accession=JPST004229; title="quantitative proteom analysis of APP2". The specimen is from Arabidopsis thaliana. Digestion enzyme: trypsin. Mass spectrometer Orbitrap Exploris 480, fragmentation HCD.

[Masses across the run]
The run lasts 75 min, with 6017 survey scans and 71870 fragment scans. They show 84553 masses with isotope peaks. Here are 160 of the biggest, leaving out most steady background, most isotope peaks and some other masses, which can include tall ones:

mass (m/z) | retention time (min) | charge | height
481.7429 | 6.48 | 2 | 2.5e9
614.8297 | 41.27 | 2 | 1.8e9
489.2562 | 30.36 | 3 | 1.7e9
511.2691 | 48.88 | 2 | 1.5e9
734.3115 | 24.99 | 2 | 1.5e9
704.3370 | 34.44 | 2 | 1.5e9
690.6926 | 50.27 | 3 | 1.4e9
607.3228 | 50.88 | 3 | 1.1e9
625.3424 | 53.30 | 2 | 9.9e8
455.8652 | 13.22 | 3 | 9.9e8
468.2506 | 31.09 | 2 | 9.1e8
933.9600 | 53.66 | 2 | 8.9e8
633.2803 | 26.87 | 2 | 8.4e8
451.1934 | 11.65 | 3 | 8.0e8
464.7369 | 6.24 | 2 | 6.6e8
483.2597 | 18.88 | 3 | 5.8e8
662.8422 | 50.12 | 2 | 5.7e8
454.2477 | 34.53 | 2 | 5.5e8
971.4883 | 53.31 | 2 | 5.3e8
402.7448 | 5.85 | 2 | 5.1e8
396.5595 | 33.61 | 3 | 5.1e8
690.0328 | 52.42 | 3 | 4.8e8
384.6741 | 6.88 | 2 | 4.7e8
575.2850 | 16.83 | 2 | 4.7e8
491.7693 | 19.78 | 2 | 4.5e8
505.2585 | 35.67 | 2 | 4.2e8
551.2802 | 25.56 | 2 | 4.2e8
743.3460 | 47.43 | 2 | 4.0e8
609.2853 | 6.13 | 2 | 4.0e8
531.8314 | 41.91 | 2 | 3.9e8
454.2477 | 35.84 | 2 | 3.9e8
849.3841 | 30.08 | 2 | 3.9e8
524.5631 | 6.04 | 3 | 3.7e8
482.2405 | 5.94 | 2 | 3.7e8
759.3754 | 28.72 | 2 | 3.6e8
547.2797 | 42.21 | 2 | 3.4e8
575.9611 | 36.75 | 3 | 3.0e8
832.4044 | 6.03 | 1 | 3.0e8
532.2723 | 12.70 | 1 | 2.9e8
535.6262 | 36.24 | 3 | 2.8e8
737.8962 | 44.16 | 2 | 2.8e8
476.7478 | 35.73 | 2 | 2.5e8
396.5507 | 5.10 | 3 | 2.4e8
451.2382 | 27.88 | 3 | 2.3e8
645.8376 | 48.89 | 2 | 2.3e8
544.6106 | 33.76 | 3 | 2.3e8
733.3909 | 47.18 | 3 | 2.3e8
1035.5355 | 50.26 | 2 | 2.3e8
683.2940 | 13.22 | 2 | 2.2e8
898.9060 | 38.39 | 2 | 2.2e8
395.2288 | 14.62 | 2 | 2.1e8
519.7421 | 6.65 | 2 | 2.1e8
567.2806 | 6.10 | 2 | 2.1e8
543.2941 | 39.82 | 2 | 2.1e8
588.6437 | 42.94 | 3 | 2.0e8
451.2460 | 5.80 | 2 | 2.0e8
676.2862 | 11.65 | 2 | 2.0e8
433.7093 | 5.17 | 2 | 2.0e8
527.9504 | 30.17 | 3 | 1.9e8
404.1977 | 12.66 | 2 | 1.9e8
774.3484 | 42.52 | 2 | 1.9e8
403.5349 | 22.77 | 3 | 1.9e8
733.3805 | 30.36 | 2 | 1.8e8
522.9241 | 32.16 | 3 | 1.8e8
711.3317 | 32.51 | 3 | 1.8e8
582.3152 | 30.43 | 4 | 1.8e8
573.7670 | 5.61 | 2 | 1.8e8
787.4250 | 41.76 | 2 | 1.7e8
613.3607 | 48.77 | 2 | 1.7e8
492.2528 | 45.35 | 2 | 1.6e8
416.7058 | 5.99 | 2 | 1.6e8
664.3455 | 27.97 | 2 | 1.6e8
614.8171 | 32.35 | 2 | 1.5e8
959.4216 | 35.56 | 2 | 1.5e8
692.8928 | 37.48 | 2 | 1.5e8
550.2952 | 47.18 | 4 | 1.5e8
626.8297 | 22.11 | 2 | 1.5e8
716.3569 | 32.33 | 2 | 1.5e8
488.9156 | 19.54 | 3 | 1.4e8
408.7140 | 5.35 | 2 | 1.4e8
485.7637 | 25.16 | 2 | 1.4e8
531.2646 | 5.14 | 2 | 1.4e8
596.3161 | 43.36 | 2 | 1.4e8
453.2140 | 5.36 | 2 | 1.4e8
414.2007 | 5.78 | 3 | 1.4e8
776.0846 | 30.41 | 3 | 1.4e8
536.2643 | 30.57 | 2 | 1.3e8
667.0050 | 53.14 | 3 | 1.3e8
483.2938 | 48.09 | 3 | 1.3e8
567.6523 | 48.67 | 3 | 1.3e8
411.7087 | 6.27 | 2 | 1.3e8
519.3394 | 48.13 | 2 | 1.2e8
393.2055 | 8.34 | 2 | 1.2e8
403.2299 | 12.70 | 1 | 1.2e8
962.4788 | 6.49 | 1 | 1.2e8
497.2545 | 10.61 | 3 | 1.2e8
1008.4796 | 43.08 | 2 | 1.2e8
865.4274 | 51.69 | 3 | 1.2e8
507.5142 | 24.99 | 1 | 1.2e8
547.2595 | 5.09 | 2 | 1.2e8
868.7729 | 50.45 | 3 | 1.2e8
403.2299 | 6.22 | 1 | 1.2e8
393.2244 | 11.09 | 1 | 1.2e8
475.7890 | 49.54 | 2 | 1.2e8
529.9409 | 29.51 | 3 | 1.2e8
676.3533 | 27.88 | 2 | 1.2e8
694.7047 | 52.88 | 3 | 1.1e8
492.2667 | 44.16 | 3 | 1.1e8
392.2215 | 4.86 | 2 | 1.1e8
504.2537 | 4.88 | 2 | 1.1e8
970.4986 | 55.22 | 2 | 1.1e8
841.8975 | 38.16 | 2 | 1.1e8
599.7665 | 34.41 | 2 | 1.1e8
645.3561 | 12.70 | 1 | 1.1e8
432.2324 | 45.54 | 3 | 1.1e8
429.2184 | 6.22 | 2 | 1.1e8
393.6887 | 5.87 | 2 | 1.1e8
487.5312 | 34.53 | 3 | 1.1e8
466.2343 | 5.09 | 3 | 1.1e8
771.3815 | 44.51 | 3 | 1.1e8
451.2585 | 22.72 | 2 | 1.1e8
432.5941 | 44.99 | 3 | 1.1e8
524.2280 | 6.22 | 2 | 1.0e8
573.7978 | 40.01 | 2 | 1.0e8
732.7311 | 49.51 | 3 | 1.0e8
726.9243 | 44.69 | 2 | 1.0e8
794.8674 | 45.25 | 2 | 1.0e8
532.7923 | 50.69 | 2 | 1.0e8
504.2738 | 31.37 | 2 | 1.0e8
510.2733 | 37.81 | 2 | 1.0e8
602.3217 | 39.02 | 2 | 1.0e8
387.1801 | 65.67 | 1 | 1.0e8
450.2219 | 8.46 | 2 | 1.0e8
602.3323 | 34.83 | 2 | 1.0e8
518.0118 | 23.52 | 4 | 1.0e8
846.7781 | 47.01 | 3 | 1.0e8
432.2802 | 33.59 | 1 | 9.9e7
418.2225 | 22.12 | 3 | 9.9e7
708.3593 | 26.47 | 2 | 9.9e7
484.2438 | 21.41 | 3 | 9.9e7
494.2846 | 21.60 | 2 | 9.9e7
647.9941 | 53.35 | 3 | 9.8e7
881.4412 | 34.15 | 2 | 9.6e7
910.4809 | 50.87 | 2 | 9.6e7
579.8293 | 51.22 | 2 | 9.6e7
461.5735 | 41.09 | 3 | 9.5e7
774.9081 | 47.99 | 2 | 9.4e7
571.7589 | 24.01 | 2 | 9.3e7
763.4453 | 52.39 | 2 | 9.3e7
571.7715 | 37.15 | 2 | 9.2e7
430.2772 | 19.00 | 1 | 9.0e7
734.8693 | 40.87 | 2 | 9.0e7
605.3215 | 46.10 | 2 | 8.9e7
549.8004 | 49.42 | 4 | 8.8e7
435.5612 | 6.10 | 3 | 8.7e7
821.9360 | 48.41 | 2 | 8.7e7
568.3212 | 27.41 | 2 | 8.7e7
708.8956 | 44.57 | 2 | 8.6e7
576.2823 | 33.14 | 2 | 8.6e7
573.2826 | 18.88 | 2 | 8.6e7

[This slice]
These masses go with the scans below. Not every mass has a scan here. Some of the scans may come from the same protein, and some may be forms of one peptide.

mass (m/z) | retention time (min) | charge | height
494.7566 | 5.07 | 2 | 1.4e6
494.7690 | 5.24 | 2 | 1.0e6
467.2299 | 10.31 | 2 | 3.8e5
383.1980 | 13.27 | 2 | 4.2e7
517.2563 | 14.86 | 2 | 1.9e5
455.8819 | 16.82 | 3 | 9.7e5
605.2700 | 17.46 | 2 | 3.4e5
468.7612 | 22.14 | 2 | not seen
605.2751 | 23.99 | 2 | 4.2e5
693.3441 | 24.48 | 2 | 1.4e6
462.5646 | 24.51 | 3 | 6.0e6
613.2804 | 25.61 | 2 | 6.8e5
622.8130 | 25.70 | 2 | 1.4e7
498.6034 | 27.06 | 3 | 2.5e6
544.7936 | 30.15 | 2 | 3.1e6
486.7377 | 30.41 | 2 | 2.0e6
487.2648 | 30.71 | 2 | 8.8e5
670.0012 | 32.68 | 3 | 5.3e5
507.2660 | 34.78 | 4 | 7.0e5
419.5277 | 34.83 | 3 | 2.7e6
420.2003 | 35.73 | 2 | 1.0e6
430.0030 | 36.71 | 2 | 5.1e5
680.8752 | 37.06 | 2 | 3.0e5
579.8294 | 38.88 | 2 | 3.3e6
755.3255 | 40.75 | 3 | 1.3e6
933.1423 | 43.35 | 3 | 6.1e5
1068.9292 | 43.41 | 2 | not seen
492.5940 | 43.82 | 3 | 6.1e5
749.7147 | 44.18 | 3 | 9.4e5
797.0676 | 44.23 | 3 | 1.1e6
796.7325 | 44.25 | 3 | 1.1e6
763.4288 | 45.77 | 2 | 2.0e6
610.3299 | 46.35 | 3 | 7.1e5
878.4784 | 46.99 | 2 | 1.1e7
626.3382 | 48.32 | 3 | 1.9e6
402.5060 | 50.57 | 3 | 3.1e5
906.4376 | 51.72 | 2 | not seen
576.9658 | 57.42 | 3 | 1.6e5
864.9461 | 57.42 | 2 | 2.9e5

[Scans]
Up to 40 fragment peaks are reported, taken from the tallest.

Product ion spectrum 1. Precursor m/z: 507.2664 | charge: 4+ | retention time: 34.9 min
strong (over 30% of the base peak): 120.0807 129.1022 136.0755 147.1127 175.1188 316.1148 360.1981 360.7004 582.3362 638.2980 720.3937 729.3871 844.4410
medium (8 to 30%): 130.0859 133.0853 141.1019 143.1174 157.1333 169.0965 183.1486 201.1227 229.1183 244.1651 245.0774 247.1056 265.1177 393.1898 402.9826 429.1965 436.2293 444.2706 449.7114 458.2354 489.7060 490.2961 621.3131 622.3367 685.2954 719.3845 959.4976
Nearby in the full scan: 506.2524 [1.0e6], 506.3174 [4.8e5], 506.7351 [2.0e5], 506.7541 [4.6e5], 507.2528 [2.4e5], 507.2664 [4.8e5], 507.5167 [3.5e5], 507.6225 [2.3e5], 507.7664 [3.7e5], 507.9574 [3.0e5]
Interpretation: LDEAIPVKHPAGIYEAM(+15.99)R
P(correct): 90%
Runners-up: none found
Source protein: Heterodimeric geranylgeranyl pyrophosphate synthase small subunit, chloroplastic (GGR, Q39108)
Marked peaks: 175.1188 is y1; 393.1898 is y3; 685.2954 is y5; 229.1183 is b2; 429.1965 is b4; 458.2354 is y4-CH4SO; 959.4976 is y9-CH4SO; 720.3937 is b7-H2O; 844.4410 is b16-NH3^2; 201.1227 is a2; 316.1148 is int. DEA; 136.0755 is immonium Y

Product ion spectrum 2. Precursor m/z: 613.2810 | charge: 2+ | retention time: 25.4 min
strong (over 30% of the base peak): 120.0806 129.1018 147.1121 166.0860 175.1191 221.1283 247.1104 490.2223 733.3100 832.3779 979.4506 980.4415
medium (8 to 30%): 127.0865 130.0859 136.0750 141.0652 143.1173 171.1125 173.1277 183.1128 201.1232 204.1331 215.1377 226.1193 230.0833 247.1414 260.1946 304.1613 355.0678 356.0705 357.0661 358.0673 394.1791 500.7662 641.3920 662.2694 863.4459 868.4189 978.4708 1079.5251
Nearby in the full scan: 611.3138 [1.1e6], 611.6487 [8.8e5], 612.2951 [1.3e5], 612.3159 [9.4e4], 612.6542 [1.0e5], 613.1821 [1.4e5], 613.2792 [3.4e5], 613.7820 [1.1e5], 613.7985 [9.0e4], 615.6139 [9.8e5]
Interpretation: VM(+15.99)FVAGDGEER
P(correct): 99%
Runners-up: none found
Source protein: Probable inactive purple acid phosphatase 2 (PAP2, Q9LMG7)
Marked peaks: 175.1191 is y1; 304.1613 is y2; 490.2223 is y4; 662.2694 is y6; 733.3100 is y7; 832.3779 is y8; 979.4506 is y9; 247.1104 is b2; 394.1791 is b3; 183.1128 is b2-CH4SO; 143.1173 is int. VA-CO; 171.1125 is int. VA; 247.1414 is int. FV; 120.0806 is immonium F

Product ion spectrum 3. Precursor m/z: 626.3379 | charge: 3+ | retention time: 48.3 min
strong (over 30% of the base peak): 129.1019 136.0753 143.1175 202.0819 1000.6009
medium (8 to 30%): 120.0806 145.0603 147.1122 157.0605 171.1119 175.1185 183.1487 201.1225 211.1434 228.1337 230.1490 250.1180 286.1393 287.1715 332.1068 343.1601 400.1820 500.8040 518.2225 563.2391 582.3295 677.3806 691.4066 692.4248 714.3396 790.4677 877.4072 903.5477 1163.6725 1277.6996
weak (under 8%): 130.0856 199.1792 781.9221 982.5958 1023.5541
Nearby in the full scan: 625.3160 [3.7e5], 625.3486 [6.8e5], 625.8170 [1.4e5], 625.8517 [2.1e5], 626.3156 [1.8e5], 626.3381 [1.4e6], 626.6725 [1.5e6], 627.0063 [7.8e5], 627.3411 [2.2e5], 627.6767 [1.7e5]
Interpretation: (+42.01)-MAEIINNSYILERLR
P(correct): 50%
Runners-up: NSLQRVEIQGFGEAVTK picked at isotope +1, probability 10%; none of these, probability 40%
Source protein: Cytochrome P450, family 705, subfamily A, polypeptide 9 (CYP705A9, Q9ZVD6), if the peptide is right
Marked peaks, assuming the first: 175.1185 is y1; 287.1715 is y4^2; 1163.6725 is y9; 582.3295 is y9^2; 1277.6996 is y10; 714.3396 is b6; 136.0753 is immonium Y

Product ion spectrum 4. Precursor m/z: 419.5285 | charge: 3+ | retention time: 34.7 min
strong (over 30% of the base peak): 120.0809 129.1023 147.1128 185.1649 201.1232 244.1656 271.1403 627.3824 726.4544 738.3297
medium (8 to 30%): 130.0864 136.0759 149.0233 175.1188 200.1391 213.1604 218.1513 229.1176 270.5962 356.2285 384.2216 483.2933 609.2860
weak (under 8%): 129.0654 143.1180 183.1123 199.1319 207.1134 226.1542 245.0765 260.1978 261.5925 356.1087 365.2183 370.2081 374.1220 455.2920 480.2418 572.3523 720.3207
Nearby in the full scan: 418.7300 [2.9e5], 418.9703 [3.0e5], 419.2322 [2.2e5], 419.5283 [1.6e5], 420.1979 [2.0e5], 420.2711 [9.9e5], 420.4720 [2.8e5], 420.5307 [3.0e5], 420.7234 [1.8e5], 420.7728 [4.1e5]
Interpretation: unidentified

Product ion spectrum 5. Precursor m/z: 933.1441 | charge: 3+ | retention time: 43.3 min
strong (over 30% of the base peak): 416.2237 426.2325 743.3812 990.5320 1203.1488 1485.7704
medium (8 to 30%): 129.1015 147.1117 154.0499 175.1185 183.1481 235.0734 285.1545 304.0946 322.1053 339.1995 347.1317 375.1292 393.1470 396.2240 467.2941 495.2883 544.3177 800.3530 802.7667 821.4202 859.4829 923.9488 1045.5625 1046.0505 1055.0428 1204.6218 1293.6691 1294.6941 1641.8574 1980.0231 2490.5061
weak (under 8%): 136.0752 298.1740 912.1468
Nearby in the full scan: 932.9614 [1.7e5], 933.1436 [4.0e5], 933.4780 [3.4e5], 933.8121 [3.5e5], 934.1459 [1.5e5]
Interpretation: SM(+15.99)SAPSLQPLQGVPSGGLQSSEVKPSGR
P(correct): 90%
Runners-up: none found
Source protein: NIG (AXX17_At4g15140, A0A178V2M7)
Marked peaks: 175.1185 is y1; 416.2237 is y4; 544.3177 is y5; 1485.7704 is y15; 743.3812 is y15^2; 1641.8574 is y17; 821.4202 is y17^2; 1980.0231 is y20; 990.5320 is y20^2; 1203.1488 is y24^2; 235.0734 is b2; 322.1053 is b3; 393.1470 is b4; 1045.5625 is y21-H2O^2; 1046.0505 is y21-NH3^2; 304.0946 is b3-H2O; 375.1292 is b4-H2O; 800.3530 is b8-H2O; 285.1545 is int. QGV; 298.1740 is int. PSL; 339.1995 is int. LQP; 396.2240 is int. PLQG; 426.2325 is int. PSLQ; 495.2883 is int. PLQGV

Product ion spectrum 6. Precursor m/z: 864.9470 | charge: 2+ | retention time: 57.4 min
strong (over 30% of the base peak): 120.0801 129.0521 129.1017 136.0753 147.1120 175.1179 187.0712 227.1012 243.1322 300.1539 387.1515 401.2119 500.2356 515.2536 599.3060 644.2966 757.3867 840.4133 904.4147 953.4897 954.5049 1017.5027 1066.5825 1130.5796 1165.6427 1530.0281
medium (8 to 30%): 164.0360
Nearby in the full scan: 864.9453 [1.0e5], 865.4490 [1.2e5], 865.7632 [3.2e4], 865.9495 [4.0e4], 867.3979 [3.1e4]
Interpretation: DAIEAVLLM(+15.99)IENPER
P(correct): 99%
Runners-up: none found
Source protein: UDP-D-apiose/UDP-D-xylose synthase 1 (AXS1, Q9ZUY6) (or a close relative)
Marked peaks: 175.1179 is y1; 401.2119 is y3; 515.2536 is y4; 644.2966 is y5; 757.3867 is y6; 904.4147 is y7; 1017.5027 is y8; 1130.5796 is y9; 187.0712 is b2; 300.1539 is b3; 500.2356 is b5; 599.3060 is b6; 840.4133 is y7-CH4SO; 1066.5825 is y9-CH4SO; 227.1012 is int. PE; 243.1322 is int. IE

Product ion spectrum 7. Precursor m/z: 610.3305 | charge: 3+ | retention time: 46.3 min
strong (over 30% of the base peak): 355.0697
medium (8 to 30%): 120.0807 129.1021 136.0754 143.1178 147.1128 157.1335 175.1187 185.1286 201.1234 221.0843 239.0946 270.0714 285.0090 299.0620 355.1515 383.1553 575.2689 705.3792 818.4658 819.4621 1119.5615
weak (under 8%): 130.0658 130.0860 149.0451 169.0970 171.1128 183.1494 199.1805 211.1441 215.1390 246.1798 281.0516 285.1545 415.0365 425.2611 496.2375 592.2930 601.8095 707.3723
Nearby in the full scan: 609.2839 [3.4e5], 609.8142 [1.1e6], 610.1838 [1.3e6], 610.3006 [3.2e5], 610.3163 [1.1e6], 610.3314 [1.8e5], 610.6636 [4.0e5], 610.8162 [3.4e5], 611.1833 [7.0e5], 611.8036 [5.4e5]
Interpretation: AIAAVNAVTGEVDKLSDR
P(correct): 60%
Runners-up: none of these, probability 40%
Source protein: BAG family molecular chaperone regulator 4 (BAG4, Q8RX71), if the peptide is right
Marked peaks: 175.1187 is y1; 1119.5615 is y10; 185.1286 is b2; 157.1335 is a2

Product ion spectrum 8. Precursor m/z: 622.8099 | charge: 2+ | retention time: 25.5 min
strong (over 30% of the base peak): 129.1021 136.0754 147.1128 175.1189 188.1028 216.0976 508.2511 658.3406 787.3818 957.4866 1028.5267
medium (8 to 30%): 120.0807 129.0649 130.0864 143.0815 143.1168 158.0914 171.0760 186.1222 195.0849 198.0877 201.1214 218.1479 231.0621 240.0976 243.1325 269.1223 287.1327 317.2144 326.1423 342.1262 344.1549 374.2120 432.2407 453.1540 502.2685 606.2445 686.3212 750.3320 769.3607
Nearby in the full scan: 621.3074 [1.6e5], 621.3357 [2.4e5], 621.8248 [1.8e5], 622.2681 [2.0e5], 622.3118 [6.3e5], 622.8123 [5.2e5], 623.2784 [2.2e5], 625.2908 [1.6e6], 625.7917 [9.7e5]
Interpretation: NTAGIEPEDVAK picked at isotope +1
P(correct): 90%
Runners-up: none found
Source protein: Glycine dehydrogenase (decarboxylating) 1, mitochondrial (GLDP1, Q94B78) (or a close relative)
Marked peaks: 147.1128 is y1; 218.1479 is y2; 317.2144 is y3; 432.2407 is y4; 658.3406 is y6; 787.3818 is y7; 957.4866 is y9; 1028.5267 is y10; 216.0976 is b2; 287.1327 is b3; 344.1549 is b4; 129.1021 is y1-H2O; 130.0864 is y1-NH3; 201.1214 is y2-NH3; 769.3607 is y7-H2O; 198.0877 is b2-H2O; 269.1223 is b3-H2O; 326.1423 is b4-H2O; 188.1028 is a2; 129.0649 is int. AG; 243.1325 is int. IE; 342.1262 is int. PED

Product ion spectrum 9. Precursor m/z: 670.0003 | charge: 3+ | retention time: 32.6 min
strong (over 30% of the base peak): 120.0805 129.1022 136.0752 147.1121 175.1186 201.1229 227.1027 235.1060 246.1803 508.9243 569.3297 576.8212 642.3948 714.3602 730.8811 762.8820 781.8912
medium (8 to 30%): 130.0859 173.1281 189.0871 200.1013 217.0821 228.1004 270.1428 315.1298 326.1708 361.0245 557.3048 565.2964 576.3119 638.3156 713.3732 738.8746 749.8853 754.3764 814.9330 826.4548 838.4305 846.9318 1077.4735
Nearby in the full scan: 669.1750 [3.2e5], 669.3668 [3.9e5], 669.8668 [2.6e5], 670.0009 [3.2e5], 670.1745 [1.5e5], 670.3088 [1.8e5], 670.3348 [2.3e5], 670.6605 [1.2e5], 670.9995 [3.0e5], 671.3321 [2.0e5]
Interpretation: SGTSLSSLM(+15.99)STNEKPPEVK
P(correct): 90%
Runners-up: none found
Source protein: NIG (AXX17_At4g15140, A0A178V2M7)
Marked peaks: 147.1121 is y1; 246.1803 is y2; 569.3297 is y5; 826.4548 is y7; 638.3156 is y11^2; 781.8912 is y14^2; 838.4305 is y15^2; 129.1022 is y1-H2O; 130.0859 is y1-NH3; 749.8853 is y14-CH4SO^2; 228.1004 is b3-H2O; 315.1298 is b4-H2O; 326.1708 is int. PEV

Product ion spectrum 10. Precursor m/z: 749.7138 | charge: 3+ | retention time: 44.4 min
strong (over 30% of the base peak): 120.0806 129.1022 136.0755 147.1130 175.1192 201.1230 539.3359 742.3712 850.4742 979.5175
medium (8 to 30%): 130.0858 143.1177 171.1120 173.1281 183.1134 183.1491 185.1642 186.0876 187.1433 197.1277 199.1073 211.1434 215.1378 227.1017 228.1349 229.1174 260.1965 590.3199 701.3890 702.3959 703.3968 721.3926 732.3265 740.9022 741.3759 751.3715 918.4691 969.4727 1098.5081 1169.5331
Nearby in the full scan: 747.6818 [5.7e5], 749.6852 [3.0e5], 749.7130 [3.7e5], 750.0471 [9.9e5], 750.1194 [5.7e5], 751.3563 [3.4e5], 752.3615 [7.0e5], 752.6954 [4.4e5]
Interpretation: KLDNAAEPESNVEFLTQVSR
P(correct): 90%
Runners-up: none found
Source protein: PTI1-like tyrosine-protein kinase 3 (PTI13, B9DFG5)
Marked peaks: 175.1192 is y1; 590.3199 is y5; 703.3968 is y6; 850.4742 is y7; 979.5175 is y8; 742.3712 is b7; 1169.5331 is b11; 120.0806 is immonium F

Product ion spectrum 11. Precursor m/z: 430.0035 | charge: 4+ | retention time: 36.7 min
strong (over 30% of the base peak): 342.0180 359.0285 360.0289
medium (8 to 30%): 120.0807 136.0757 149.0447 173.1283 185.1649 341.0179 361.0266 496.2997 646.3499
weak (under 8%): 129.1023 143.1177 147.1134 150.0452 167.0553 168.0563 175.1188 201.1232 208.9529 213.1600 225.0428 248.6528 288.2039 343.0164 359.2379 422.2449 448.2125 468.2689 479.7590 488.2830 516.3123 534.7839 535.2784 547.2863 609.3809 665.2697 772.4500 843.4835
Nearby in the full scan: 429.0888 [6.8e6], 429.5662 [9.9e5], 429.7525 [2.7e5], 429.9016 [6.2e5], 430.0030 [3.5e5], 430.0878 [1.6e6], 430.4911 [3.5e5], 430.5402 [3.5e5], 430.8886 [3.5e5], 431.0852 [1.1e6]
Interpretation: VLM(+15.99)KPGKPLTFAEIR picked at isotope +1
P(correct): 35%
Runners-up: VLMKP(+15.99)GKPLTFAEIR picked at isotope +1, probability 5%; none of these, probability 60%
Source protein: Molybdopterin biosynthesis protein CNX1 (CNX1, Q39054), if the peptide is right
Marked peaks, assuming the first: 175.1188 is y1; 288.2039 is y2; 213.1600 is b2; 488.2830 is b4; 185.1649 is a2; 120.0807 is immonium F

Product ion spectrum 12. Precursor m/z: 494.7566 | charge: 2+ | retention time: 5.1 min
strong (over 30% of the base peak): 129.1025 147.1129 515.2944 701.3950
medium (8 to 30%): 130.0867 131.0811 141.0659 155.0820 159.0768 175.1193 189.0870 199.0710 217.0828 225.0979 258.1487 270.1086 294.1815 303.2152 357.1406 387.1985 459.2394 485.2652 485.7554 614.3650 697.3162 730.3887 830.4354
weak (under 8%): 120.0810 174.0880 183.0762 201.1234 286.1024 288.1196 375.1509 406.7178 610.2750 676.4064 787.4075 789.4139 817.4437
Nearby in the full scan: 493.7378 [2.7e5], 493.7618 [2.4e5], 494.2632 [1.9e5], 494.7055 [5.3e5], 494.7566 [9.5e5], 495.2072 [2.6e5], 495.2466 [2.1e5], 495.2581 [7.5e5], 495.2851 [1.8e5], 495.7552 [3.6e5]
Interpretation: ASESVPDRK
P(correct): 99%
Runners-up: none found
Source protein: Malate dehydrogenase 2, mitochondrial (At3g15020, Q9LKA3)
Marked peaks: 147.1129 is y1; 303.2152 is y2; 515.2944 is y4; 258.1487 is y4^2; 614.3650 is y5; 701.3950 is y6; 830.4354 is y7; 459.2394 is y8^2; 159.0768 is b2; 288.1196 is b3; 375.1509 is b4; 129.1025 is y1-H2O; 130.0867 is y1-NH3; 406.7178 is y7-H2O^2; 141.0659 is b2-H2O; 270.1086 is b3-H2O; 357.1406 is b4-H2O; 131.0811 is a2; 485.7554 is p-H2O^2; 189.0870 is int. SE-CO; 199.0710 is int. SE-H2O; 217.0828 is int. SE

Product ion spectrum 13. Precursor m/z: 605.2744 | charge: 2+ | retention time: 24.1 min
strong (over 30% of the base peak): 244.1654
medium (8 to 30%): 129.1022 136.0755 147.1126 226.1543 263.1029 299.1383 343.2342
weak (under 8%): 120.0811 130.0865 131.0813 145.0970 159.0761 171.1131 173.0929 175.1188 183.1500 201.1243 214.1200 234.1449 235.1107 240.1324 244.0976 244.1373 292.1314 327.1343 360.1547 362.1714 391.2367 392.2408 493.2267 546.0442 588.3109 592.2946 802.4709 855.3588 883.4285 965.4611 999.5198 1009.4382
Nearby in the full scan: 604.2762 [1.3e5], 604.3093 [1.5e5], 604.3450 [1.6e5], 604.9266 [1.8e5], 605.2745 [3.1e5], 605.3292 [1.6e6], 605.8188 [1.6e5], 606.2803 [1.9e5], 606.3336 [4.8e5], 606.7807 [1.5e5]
Interpretation: YYYQVGSDSK
P(correct): 99%
Runners-up: none found
Source protein: Probable inactive purple acid phosphatase 2 (PAP2, Q9LMG7)
Marked peaks: 147.1126 is y1; 234.1449 is y2; 493.2267 is y5; 592.2946 is y6; 327.1343 is b2; 129.1022 is y1-H2O; 130.0865 is y1-NH3; 299.1383 is a2; 136.0755 is immonium Y

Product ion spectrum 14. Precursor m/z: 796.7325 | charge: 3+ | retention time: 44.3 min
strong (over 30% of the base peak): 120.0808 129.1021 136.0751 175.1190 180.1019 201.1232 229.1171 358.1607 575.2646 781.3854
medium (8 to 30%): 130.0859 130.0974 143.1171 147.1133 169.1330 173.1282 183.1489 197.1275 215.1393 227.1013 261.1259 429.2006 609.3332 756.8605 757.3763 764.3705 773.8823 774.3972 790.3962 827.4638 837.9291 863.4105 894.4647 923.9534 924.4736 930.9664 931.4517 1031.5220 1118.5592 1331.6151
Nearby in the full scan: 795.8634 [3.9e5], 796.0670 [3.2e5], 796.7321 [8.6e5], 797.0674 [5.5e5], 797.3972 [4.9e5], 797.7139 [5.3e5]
Interpretation: DIEALGDKPAM(+15.99)ISHIGDISYAR
P(correct): 99%
Runners-up: none found
Source protein: Probable inactive purple acid phosphatase 2 (PAP2, Q9LMG7)
Marked peaks: 175.1190 is y1; 609.3332 is y5; 781.3854 is y7; 894.4647 is y8; 1031.5220 is y9; 1118.5592 is y10; 773.8823 is y14^2; 837.9291 is y15^2; 923.9534 is y17^2; 229.1171 is b2; 358.1607 is b3; 429.2006 is b4; 764.3705 is y7-NH3; 201.1232 is a2; 261.1259 is int. M(+15.99)I; 136.0751 is immonium Y

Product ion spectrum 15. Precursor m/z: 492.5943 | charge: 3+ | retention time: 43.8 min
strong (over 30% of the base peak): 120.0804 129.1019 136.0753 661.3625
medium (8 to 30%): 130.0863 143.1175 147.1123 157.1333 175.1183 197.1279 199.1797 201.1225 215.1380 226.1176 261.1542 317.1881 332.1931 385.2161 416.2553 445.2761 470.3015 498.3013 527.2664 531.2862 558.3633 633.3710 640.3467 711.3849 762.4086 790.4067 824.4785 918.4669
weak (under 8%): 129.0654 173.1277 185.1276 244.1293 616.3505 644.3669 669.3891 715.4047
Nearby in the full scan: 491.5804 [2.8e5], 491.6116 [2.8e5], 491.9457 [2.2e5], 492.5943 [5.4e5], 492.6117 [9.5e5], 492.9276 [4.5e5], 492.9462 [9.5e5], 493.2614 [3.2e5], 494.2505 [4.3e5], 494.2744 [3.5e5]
Interpretation: M(+15.99)EIYVLALSQHR
P(correct): 90%
Runners-up: none found
Source protein: Glutamyl-tRNA reductase 1, chloroplastic (HEMA1, P42804) (or a close relative)
Marked peaks: 175.1183 is y1; 527.2664 is y4; 640.3467 is y5; 711.3849 is y6; 824.4785 is y7; 136.0753 is immonium Y
Looks chimeric with: IRDLYEQLIANK, 3+, precursor 492.61. Ions: 147.1123 is y1; 261.1542 is y2; 332.1931 is y3; 385.2161 is b3; 445.2761 is y4; 498.3013 is b4; 661.3625 is b5; 790.4067 is b6; 918.4669 is b7

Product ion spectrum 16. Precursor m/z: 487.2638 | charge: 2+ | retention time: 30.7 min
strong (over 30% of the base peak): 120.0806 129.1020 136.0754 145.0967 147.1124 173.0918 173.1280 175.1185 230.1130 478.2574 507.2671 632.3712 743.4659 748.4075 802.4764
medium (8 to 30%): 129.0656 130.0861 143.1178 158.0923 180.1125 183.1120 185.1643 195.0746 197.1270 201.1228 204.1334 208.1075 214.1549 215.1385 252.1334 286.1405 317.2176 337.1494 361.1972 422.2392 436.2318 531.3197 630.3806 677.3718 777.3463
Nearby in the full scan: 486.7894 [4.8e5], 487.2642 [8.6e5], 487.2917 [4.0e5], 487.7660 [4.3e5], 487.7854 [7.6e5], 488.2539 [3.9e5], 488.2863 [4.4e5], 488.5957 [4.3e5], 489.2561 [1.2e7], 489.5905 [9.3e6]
Interpretation: QPAGIAGFGR
P(correct): 99%
Runners-up: none found
Source protein: Peptidase A1 domain-containing protein (AXX17_At3g46910, A0A178VK55)
Marked peaks: 175.1185 is y1; 436.2318 is y4; 507.2671 is y5; 677.3718 is y7; 748.4075 is y8; 158.0923 is y1-NH3; 361.1972 is y3-H2O; 208.1075 is b2-H2O; 337.1494 is b4-NH3; 478.2574 is p-H2O^2; 120.0806 is immonium F

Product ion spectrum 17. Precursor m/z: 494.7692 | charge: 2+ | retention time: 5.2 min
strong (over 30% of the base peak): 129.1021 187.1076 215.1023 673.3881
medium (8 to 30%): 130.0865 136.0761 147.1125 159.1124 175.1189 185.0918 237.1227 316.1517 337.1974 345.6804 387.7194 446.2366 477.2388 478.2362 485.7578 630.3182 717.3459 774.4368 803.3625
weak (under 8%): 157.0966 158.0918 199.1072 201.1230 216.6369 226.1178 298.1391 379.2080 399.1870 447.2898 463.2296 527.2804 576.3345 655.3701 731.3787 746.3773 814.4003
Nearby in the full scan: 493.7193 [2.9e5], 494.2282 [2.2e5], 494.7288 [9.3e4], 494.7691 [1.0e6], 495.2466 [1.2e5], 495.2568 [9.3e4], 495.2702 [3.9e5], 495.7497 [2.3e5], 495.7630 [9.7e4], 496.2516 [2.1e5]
Interpretation: DVTPEATKK
P(correct): 99%
Runners-up: none found
Source protein: Molybdopterin biosynthesis protein CNX1 (CNX1, Q39054)
Marked peaks: 147.1125 is y1; 447.2898 is y4; 576.3345 is y5; 673.3881 is y6; 337.1974 is y6^2; 774.4368 is y7; 387.7194 is y7^2; 215.1023 is b2; 316.1517 is b3; 129.1021 is y1-H2O; 130.0865 is y1-NH3; 655.3701 is y6-H2O; 379.2080 is y7-NH3^2; 298.1391 is b3-H2O; 187.1076 is a2; 485.7578 is p-H2O^2; 199.1072 is int. TP; 201.1230 is int. VT; 399.1870 is int. TPEA; 527.2804 is int. PEATK

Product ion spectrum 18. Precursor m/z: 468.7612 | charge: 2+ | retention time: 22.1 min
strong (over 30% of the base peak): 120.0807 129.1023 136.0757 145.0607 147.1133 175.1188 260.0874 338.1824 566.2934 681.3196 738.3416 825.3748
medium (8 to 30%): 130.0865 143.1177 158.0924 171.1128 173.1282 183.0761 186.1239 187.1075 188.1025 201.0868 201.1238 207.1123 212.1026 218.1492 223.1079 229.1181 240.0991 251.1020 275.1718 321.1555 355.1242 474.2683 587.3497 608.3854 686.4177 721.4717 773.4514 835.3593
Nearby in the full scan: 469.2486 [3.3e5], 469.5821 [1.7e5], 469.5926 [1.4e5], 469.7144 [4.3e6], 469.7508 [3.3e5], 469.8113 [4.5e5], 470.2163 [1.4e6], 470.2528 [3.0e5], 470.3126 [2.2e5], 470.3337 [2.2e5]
Interpretation: YSVLAQGAK
P(correct): 99%
Runners-up: none found
Source protein: Heterodimeric geranylgeranyl pyrophosphate synthase small subunit, chloroplastic (GGR, Q39108)
Marked peaks: 147.1133 is y1; 218.1492 is y2; 275.1718 is y3; 474.2683 is y5; 587.3497 is y6; 686.4177 is y7; 773.4514 is y8; 251.1020 is b2; 129.1023 is y1-H2O; 130.0865 is y1-NH3; 201.1238 is y2-NH3; 223.1079 is a2; 136.0757 is immonium Y

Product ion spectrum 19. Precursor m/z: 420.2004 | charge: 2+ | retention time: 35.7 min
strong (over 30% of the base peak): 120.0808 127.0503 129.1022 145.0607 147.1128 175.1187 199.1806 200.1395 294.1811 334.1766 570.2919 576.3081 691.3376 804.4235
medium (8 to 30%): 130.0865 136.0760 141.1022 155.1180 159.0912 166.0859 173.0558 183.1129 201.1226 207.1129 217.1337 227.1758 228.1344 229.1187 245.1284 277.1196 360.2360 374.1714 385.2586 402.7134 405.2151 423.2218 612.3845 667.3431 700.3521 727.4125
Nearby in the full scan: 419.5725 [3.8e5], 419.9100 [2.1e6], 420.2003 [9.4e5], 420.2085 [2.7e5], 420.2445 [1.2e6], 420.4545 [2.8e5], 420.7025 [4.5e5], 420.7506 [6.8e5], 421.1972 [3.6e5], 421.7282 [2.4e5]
Interpretation: GDPFEFK
P(correct): 99%
Runners-up: none found
Source protein: Peptidyl-prolyl cis-trans isomerase FKBP15-2 (FKBP15-2, Q38936)
Marked peaks: 147.1128 is y1; 294.1811 is y2; 423.2218 is y3; 570.2919 is y4; 667.3431 is y5; 334.1766 is y5^2; 173.0558 is b2; 129.1022 is y1-H2O; 130.0865 is y1-NH3; 405.2151 is y3-H2O; 145.0607 is a2; 374.1714 is int. PFE; 120.0808 is immonium F
Looks chimeric with: NILLLDSEGKR, 3+, precursor 419.91. Ions: 175.1187 is y1; 228.1344 is b2; 360.2360 is y3; 576.3081 is y5; 691.3376 is y6; 804.4235 is y7

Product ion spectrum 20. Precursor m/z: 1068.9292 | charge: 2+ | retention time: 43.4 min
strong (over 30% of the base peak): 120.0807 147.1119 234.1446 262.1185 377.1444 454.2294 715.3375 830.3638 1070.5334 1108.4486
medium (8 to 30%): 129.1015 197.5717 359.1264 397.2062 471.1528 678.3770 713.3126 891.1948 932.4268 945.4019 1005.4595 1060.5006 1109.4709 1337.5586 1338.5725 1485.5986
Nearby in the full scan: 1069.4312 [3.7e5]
Interpretation: FNDEFM(+15.99)TQYDN(+0.98)NFGYSK
P(correct): 95%
Runners-up: FNDEFM(+15.99)TQYDNN(+0.98)FGYSK, probability 5%
Source protein: Glutamate--glyoxylate aminotransferase 1 (GGAT1, Q9LR30)
Marked peaks, assuming the first: 147.1119 is y1; 234.1446 is y2; 397.2062 is y3; 454.2294 is y4; 715.3375 is y6; 830.3638 is y7; 945.4019 is y8; 1108.4486 is y9; 1337.5586 is y11; 262.1185 is b2; 377.1444 is b3; 129.1015 is y1-H2O; 120.0807 is immonium F; 1338.5725 is y11 isotope

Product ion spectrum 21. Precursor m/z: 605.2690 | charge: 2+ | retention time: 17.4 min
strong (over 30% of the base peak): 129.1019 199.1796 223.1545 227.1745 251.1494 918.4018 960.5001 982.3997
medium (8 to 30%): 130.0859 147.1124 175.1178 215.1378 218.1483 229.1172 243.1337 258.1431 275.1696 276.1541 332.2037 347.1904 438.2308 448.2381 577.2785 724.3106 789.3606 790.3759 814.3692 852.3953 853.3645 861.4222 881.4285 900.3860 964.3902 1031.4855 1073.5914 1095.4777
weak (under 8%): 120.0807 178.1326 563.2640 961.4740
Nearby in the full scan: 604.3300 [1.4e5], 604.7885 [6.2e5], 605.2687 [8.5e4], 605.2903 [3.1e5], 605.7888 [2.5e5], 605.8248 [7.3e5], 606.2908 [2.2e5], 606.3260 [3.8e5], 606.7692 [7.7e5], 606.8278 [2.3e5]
Interpretation: LDAM(+15.99)DAETAEK
P(correct): 99%
Runners-up: none found
Source protein: ABC transporter F family member 1 (ABCF1, Q9FJH6)
Marked peaks: 147.1124 is y1; 276.1541 is y2; 347.1904 is y3; 448.2381 is y4; 577.2785 is y5; 229.1172 is b2; 129.1019 is y1-H2O; 130.0859 is y1-NH3; 258.1431 is y2-H2O; 964.3902 is y9-NH3

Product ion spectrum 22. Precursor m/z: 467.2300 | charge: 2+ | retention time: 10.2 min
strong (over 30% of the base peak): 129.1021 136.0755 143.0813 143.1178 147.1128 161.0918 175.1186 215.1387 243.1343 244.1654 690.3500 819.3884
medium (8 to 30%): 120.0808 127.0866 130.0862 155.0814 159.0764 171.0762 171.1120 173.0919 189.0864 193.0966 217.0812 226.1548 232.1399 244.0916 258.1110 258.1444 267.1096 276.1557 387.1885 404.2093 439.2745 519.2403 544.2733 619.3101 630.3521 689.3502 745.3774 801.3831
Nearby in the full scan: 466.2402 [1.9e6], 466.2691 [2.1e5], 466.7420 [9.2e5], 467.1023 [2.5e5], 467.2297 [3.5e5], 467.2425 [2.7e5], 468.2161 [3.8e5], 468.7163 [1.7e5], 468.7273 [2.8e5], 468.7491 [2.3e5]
Interpretation: STDTGIDPK
P(correct): 98%
Runners-up: none found
Source protein: Ycf3-interacting protein 1, chloroplastic (Y3IP1, Q9LU01)
Marked peaks: 147.1128 is y1; 244.1654 is y2; 630.3521 is y6; 745.3774 is y7; 189.0864 is b2; 129.1021 is y1-H2O; 130.0862 is y1-NH3; 226.1548 is y2-H2O; 171.0762 is b2-H2O; 161.0918 is a2; 387.1885 is int. DTGI

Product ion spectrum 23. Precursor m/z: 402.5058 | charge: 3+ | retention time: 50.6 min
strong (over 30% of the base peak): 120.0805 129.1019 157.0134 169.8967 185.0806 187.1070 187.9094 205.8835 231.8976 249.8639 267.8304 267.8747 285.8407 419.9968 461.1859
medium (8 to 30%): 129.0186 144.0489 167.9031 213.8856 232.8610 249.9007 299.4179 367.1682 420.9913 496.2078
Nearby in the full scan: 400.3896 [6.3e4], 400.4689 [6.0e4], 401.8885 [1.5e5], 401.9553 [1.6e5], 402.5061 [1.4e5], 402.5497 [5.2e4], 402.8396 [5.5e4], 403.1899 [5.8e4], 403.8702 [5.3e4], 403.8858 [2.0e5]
Interpretation: NVAGEEDNDSR
P(correct): 60%
Runners-up: none of these, probability 40%
Source protein: AT4g05150/C17L7_70 (At4g05150, Q940N7), if the peptide is right
Marked peaks: 461.1859 is y8^2

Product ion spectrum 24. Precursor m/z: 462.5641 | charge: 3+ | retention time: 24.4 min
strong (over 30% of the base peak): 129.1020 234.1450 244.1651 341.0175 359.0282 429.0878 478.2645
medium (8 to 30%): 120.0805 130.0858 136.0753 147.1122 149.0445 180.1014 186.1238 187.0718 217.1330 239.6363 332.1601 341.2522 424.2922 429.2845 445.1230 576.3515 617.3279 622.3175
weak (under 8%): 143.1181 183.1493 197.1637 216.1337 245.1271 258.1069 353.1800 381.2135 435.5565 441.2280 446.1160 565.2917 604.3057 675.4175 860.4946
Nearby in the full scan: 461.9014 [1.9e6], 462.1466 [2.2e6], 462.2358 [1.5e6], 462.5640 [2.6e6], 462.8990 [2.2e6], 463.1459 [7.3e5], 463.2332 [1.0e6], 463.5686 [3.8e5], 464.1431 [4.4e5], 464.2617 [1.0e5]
Interpretation: KVLM(+15.99)EM(+15.99)GSPFSK
P(correct): 99%
Runners-up: none found
Source protein: Glutamate--glyoxylate aminotransferase 1 (GGAT1, Q9LR30)
Marked peaks: 147.1122 is y1; 234.1450 is y2; 381.2135 is y3; 478.2645 is y4; 239.6363 is y4^2; 565.2917 is y5; 622.3175 is y6; 341.2522 is b3; 617.3279 is b5; 129.1020 is y1-H2O; 130.0858 is y1-NH3; 216.1337 is y2-H2O; 604.3057 is y6-H2O; 424.2922 is b4-CH4SO; 441.2280 is p-CH4SO^3; 332.1601 is int. SPF; 120.0805 is immonium F

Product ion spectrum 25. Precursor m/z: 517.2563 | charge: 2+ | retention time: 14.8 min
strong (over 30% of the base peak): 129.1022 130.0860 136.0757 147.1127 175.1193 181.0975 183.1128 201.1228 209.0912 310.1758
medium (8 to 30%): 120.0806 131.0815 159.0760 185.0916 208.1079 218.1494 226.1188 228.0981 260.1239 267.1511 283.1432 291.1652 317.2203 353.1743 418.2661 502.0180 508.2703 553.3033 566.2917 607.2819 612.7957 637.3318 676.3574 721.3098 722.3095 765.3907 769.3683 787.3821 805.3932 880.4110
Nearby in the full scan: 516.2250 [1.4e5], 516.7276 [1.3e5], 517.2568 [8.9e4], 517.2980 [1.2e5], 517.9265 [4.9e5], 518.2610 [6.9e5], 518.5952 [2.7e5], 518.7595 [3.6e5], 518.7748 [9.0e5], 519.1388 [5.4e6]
Interpretation: EVEEETGIK
P(correct): 99%
Runners-up: none found
Source protein: Nudix hydrolase 6 (NUDT6, Q9SJC4)
Marked peaks: 147.1127 is y1; 317.2203 is y3; 418.2661 is y4; 676.3574 is y6; 805.3932 is y7; 129.1022 is y1-H2O; 130.0860 is y1-NH3; 787.3821 is y7-H2O; 201.1228 is a2

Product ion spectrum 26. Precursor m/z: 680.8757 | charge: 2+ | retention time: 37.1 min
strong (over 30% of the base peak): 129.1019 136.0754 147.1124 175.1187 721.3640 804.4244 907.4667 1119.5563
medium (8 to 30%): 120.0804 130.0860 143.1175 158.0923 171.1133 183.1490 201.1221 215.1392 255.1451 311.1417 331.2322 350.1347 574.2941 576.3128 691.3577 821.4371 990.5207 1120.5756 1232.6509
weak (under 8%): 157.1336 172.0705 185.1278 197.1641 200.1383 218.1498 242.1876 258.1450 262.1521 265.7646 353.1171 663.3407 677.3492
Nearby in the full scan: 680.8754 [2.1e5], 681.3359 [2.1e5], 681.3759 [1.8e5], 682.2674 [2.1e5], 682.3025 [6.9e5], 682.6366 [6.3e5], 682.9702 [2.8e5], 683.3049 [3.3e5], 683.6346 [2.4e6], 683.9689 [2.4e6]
Interpretation: KIESVIDSVTGGR
P(correct): 99%
Runners-up: none found
Source protein: hypothetical protein (AT9943_LOCUS730, A0A7G2DS93)
Marked peaks: 175.1187 is y1; 576.3128 is y6; 804.4244 is y8; 990.5207 is y10; 1119.5563 is y11; 1232.6509 is y12; 242.1876 is b2; 158.0923 is y1-NH3; 258.1450 is int. VTG

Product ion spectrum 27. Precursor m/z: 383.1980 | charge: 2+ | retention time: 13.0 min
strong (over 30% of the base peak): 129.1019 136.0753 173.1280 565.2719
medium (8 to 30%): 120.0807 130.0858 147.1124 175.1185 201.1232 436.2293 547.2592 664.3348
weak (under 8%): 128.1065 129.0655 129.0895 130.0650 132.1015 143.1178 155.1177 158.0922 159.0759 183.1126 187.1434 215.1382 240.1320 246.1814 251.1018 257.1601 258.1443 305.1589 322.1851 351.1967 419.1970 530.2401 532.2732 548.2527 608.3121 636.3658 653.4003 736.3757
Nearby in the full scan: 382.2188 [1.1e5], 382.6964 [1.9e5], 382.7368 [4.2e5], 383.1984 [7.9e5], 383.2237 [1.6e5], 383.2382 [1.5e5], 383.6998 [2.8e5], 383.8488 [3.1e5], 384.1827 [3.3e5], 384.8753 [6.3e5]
Interpretation: unidentified

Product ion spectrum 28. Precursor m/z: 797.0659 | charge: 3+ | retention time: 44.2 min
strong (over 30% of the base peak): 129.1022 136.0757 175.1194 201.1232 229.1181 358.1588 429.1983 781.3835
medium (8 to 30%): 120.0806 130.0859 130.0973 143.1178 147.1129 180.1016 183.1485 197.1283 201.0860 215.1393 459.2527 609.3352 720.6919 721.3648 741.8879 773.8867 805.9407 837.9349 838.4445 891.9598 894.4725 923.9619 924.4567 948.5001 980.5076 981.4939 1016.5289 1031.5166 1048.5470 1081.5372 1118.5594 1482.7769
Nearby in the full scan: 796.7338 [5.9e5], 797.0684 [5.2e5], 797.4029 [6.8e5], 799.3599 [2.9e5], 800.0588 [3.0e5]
Interpretation: DIEALGDKPAM(+15.99)ISHIGDISYAR picked at isotope +1
P(correct): 98%
Runners-up: none found
Source protein: Probable inactive purple acid phosphatase 2 (PAP2, Q9LMG7)
Marked peaks: 175.1194 is y1; 609.3352 is y5; 781.3835 is y7; 894.4725 is y8; 1118.5594 is y10; 773.8867 is y14^2; 837.9349 is y15^2; 923.9619 is y17^2; 980.5076 is y18^2; 720.6919 is y20^3; 229.1181 is b2; 358.1588 is b3; 429.1983 is b4; 1482.7769 is y14-CH4SO; 741.8879 is y14-CH4SO^2; 805.9407 is y15-CH4SO^2; 891.9598 is y17-CH4SO^2; 948.5001 is y18-CH4SO^2; 981.4939 is b19-H2O^2; 201.1232 is a2; 201.0860 is int. EA; 136.0757 is immonium Y; 924.4567 is y17^2 isotope

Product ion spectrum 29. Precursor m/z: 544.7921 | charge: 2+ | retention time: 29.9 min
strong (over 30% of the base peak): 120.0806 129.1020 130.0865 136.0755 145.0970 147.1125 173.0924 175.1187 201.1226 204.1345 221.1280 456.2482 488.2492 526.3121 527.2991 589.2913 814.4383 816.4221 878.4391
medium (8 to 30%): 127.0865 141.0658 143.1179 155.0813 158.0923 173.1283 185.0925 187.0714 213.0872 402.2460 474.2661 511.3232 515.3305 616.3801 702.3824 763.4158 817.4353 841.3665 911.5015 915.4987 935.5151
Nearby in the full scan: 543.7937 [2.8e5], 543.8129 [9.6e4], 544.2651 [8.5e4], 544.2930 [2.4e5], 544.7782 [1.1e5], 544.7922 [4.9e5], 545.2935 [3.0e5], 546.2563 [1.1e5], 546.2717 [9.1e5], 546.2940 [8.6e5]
Interpretation: IPDM(+15.99)TIINR
P(correct): 99%
Runners-up: none found
Source protein: UDP-D-apiose/UDP-D-xylose synthase 1 (AXS1, Q9ZUY6) (or a close relative)
Marked peaks: 175.1187 is y1; 402.2460 is y3; 515.3305 is y4; 616.3801 is y5; 763.4158 is y6; 878.4391 is y7; 488.2492 is y8^2; 158.0923 is y1-NH3; 814.4383 is y7-CH4SO; 456.2482 is y8-CH4SO^2

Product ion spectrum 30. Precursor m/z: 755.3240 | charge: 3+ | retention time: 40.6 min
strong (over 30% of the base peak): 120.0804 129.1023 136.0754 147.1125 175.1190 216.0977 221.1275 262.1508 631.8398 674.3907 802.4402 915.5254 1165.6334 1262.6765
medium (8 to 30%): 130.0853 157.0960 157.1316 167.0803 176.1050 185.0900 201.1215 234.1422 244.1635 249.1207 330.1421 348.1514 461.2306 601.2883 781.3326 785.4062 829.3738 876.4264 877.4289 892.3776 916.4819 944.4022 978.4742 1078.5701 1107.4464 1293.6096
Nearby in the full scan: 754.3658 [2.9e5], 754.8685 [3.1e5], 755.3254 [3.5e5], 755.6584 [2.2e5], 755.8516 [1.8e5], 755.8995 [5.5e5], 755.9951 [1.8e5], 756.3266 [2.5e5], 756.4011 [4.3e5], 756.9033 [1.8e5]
Interpretation: KFNDEFM(+15.99)TQYDNNFGYSK
P(correct): 90%
Runners-up: none found
Source protein: Glutamate--glyoxylate aminotransferase 1 (GGAT1, Q9LR30)
Marked peaks: 147.1125 is y1; 234.1422 is y2; 601.2883 is y5; 829.3738 is y7; 944.4022 is y8; 781.3326 is b6; 129.1023 is y1-H2O; 130.0853 is y1-NH3; 120.0804 is immonium F; 136.0754 is immonium Y

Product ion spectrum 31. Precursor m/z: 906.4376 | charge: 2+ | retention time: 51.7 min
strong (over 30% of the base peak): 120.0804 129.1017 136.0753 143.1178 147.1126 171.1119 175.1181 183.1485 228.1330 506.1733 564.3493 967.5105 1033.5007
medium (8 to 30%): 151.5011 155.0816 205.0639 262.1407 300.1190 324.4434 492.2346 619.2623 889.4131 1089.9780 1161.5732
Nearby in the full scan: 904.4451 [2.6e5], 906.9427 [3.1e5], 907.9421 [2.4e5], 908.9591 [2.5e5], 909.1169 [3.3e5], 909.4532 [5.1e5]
Interpretation: AVGM(+15.99)LYQVVDDITEDK
P(correct): 90%
Runners-up: none found
Source protein: Heterodimeric geranylgeranyl pyrophosphate synthase small subunit, chloroplastic (GGR, Q39108)
Marked peaks: 147.1126 is y1; 262.1407 is y2; 492.2346 is y4; 1033.5007 is y9; 1161.5732 is y10; 171.1119 is b2; 228.1330 is b3; 129.1017 is y1-H2O; 143.1178 is a2; 136.0753 is immonium Y

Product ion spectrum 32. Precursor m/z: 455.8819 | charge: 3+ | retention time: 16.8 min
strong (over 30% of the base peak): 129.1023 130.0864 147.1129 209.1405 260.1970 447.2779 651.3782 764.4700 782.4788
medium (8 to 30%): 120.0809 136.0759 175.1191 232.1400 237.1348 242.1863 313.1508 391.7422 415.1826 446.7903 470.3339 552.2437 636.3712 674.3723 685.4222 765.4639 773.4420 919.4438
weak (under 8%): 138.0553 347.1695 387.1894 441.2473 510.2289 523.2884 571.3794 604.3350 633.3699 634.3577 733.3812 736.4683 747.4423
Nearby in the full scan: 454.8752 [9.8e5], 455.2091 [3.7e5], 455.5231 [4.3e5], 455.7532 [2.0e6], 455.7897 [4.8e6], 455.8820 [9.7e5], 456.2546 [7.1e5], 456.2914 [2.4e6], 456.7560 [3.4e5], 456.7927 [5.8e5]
Interpretation: LDAM(+15.99)DAETAEKR
P(correct): 90%
Runners-up: none found
Source protein: ABC transporter F family member 1 (ABCF1, Q9FJH6)
Marked peaks: 175.1191 is y1; 604.3350 is y5; 733.3812 is y6; 919.4438 is y8

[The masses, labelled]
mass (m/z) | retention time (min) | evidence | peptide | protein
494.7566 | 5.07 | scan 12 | ASESVPDRK | At3g15020
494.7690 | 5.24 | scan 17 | DVTPEATKK | CNX1
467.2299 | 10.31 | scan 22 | STDTGIDPK | Y3IP1
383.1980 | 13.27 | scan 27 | unassigned | -
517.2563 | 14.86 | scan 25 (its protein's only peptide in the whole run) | EVEEETGIK | NUDT6 (rests on one peptide)
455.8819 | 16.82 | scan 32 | LDAM(+15.99)DAETAEKR | ABCF1
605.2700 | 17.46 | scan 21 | LDAM(+15.99)DAETAEK | ABCF1
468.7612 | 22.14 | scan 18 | YSVLAQGAK | GGR
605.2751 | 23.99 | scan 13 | YYYQVGSDSK | PAP2
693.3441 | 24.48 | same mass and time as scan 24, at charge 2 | KVLM(+15.99)EM(+15.99)GSPFSK | GGAT1
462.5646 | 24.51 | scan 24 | KVLM(+15.99)EM(+15.99)GSPFSK | GGAT1
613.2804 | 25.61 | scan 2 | VM(+15.99)FVAGDGEER | PAP2
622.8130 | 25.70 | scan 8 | NTAGIEPEDVAK picked at isotope +1 | GLDP1 (or a close relative)
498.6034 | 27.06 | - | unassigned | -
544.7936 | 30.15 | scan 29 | IPDM(+15.99)TIINR | AXS1 (or a close relative)
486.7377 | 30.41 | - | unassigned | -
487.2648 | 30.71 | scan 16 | QPAGIAGFGR | Peptidase A1 domain-containing protein (A0A178VK55)
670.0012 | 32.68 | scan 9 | SGTSLSSLM(+15.99)STNEKPPEVK | NIG (A0A178V2M7)
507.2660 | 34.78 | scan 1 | LDEAIPVKHPAGIYEAM(+15.99)R | GGR
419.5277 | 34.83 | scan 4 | unassigned | -
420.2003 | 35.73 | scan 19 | GDPFEFK | FKBP15-2
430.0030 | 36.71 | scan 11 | VLM(+15.99)KPGKPLTFAEIR picked at isotope +1 (only a guess) | CNX1, if the peptide is right
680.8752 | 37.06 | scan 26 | KIESVIDSVTGGR | hypothetical protein (A0A7G2DS93)
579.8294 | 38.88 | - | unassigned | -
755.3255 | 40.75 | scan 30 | KFNDEFM(+15.99)TQYDNNFGYSK | GGAT1
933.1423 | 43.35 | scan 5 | SM(+15.99)SAPSLQPLQGVPSGGLQSSEVKPSGR | NIG (A0A178V2M7)
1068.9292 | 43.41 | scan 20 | FNDEFM(+15.99)TQYDN(+0.98)NFGYSK (site uncertain) | GGAT1
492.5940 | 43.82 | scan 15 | M(+15.99)EIYVLALSQHR | HEMA1 (or a close relative)
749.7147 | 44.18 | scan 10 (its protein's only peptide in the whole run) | KLDNAAEPESNVEFLTQVSR | PTI13 (rests on one peptide)
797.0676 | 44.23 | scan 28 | DIEALGDKPAM(+15.99)ISHIGDISYAR picked at isotope +1 | PAP2
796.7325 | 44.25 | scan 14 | DIEALGDKPAM(+15.99)ISHIGDISYAR | PAP2
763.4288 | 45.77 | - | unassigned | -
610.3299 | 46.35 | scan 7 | AIAAVNAVTGEVDKLSDR (uncertain) | BAG4, if the peptide is right
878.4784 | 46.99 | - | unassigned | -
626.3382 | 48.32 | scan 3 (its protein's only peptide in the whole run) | (+42.01)-MAEIINNSYILERLR (uncertain) | CYP705A9, if the peptide is right (rests on one peptide)
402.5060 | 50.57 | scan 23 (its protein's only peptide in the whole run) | NVAGEEDNDSR (uncertain) | AT4g05150/C17L7_70 (Q940N7), if the peptide is right (rests on one peptide)
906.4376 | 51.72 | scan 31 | AVGM(+15.99)LYQVVDDITEDK | GGR
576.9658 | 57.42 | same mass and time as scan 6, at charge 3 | DAIEAVLLM(+15.99)IENPER | AXS1 (or a close relative)
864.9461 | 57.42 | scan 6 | DAIEAVLLM(+15.99)IENPER | AXS1 (or a close relative)

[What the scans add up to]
- Scans 1, 18 and 31: 3 peptides of Heterodimeric geranylgeranyl pyrophosphate synthase small subunit, chloroplastic (GGR, Q39108). These scans cover residues 62-88 and 252-267 of its 326 residues.
- Scans 2, 13, 14 and 28: 3 peptides of Probable inactive purple acid phosphatase 2 (PAP2, Q9LMG7). These scans cover residues 161-171, 229-238 and 290-311 of its 656 residues.
- Scans 5 and 9: 2 peptides of NIG (AXX17_At4g15140, A0A178V2M7). These scans cover residues 259-277 and 405-432 of its 602 residues.
- Scans 6 and 29: 2 peptides of UDP-D-apiose/UDP-D-xylose synthase 1 (AXS1, Q9ZUY6). These scans cover residues 267-281 and 342-350 of its 389 residues. Each could also come from a close relative.
- Scans 20, 24 and 30: 3 peptides of Glutamate--glyoxylate aminotransferase 1 (GGAT1, Q9LR30). These scans cover residues 268-279 and 463-480 of its 481 residues.
- Scans 21 and 32: 2 peptides of ABC transporter F family member 1 (ABCF1, Q9FJH6). These scans cover residues 180-191 of its 595 residues.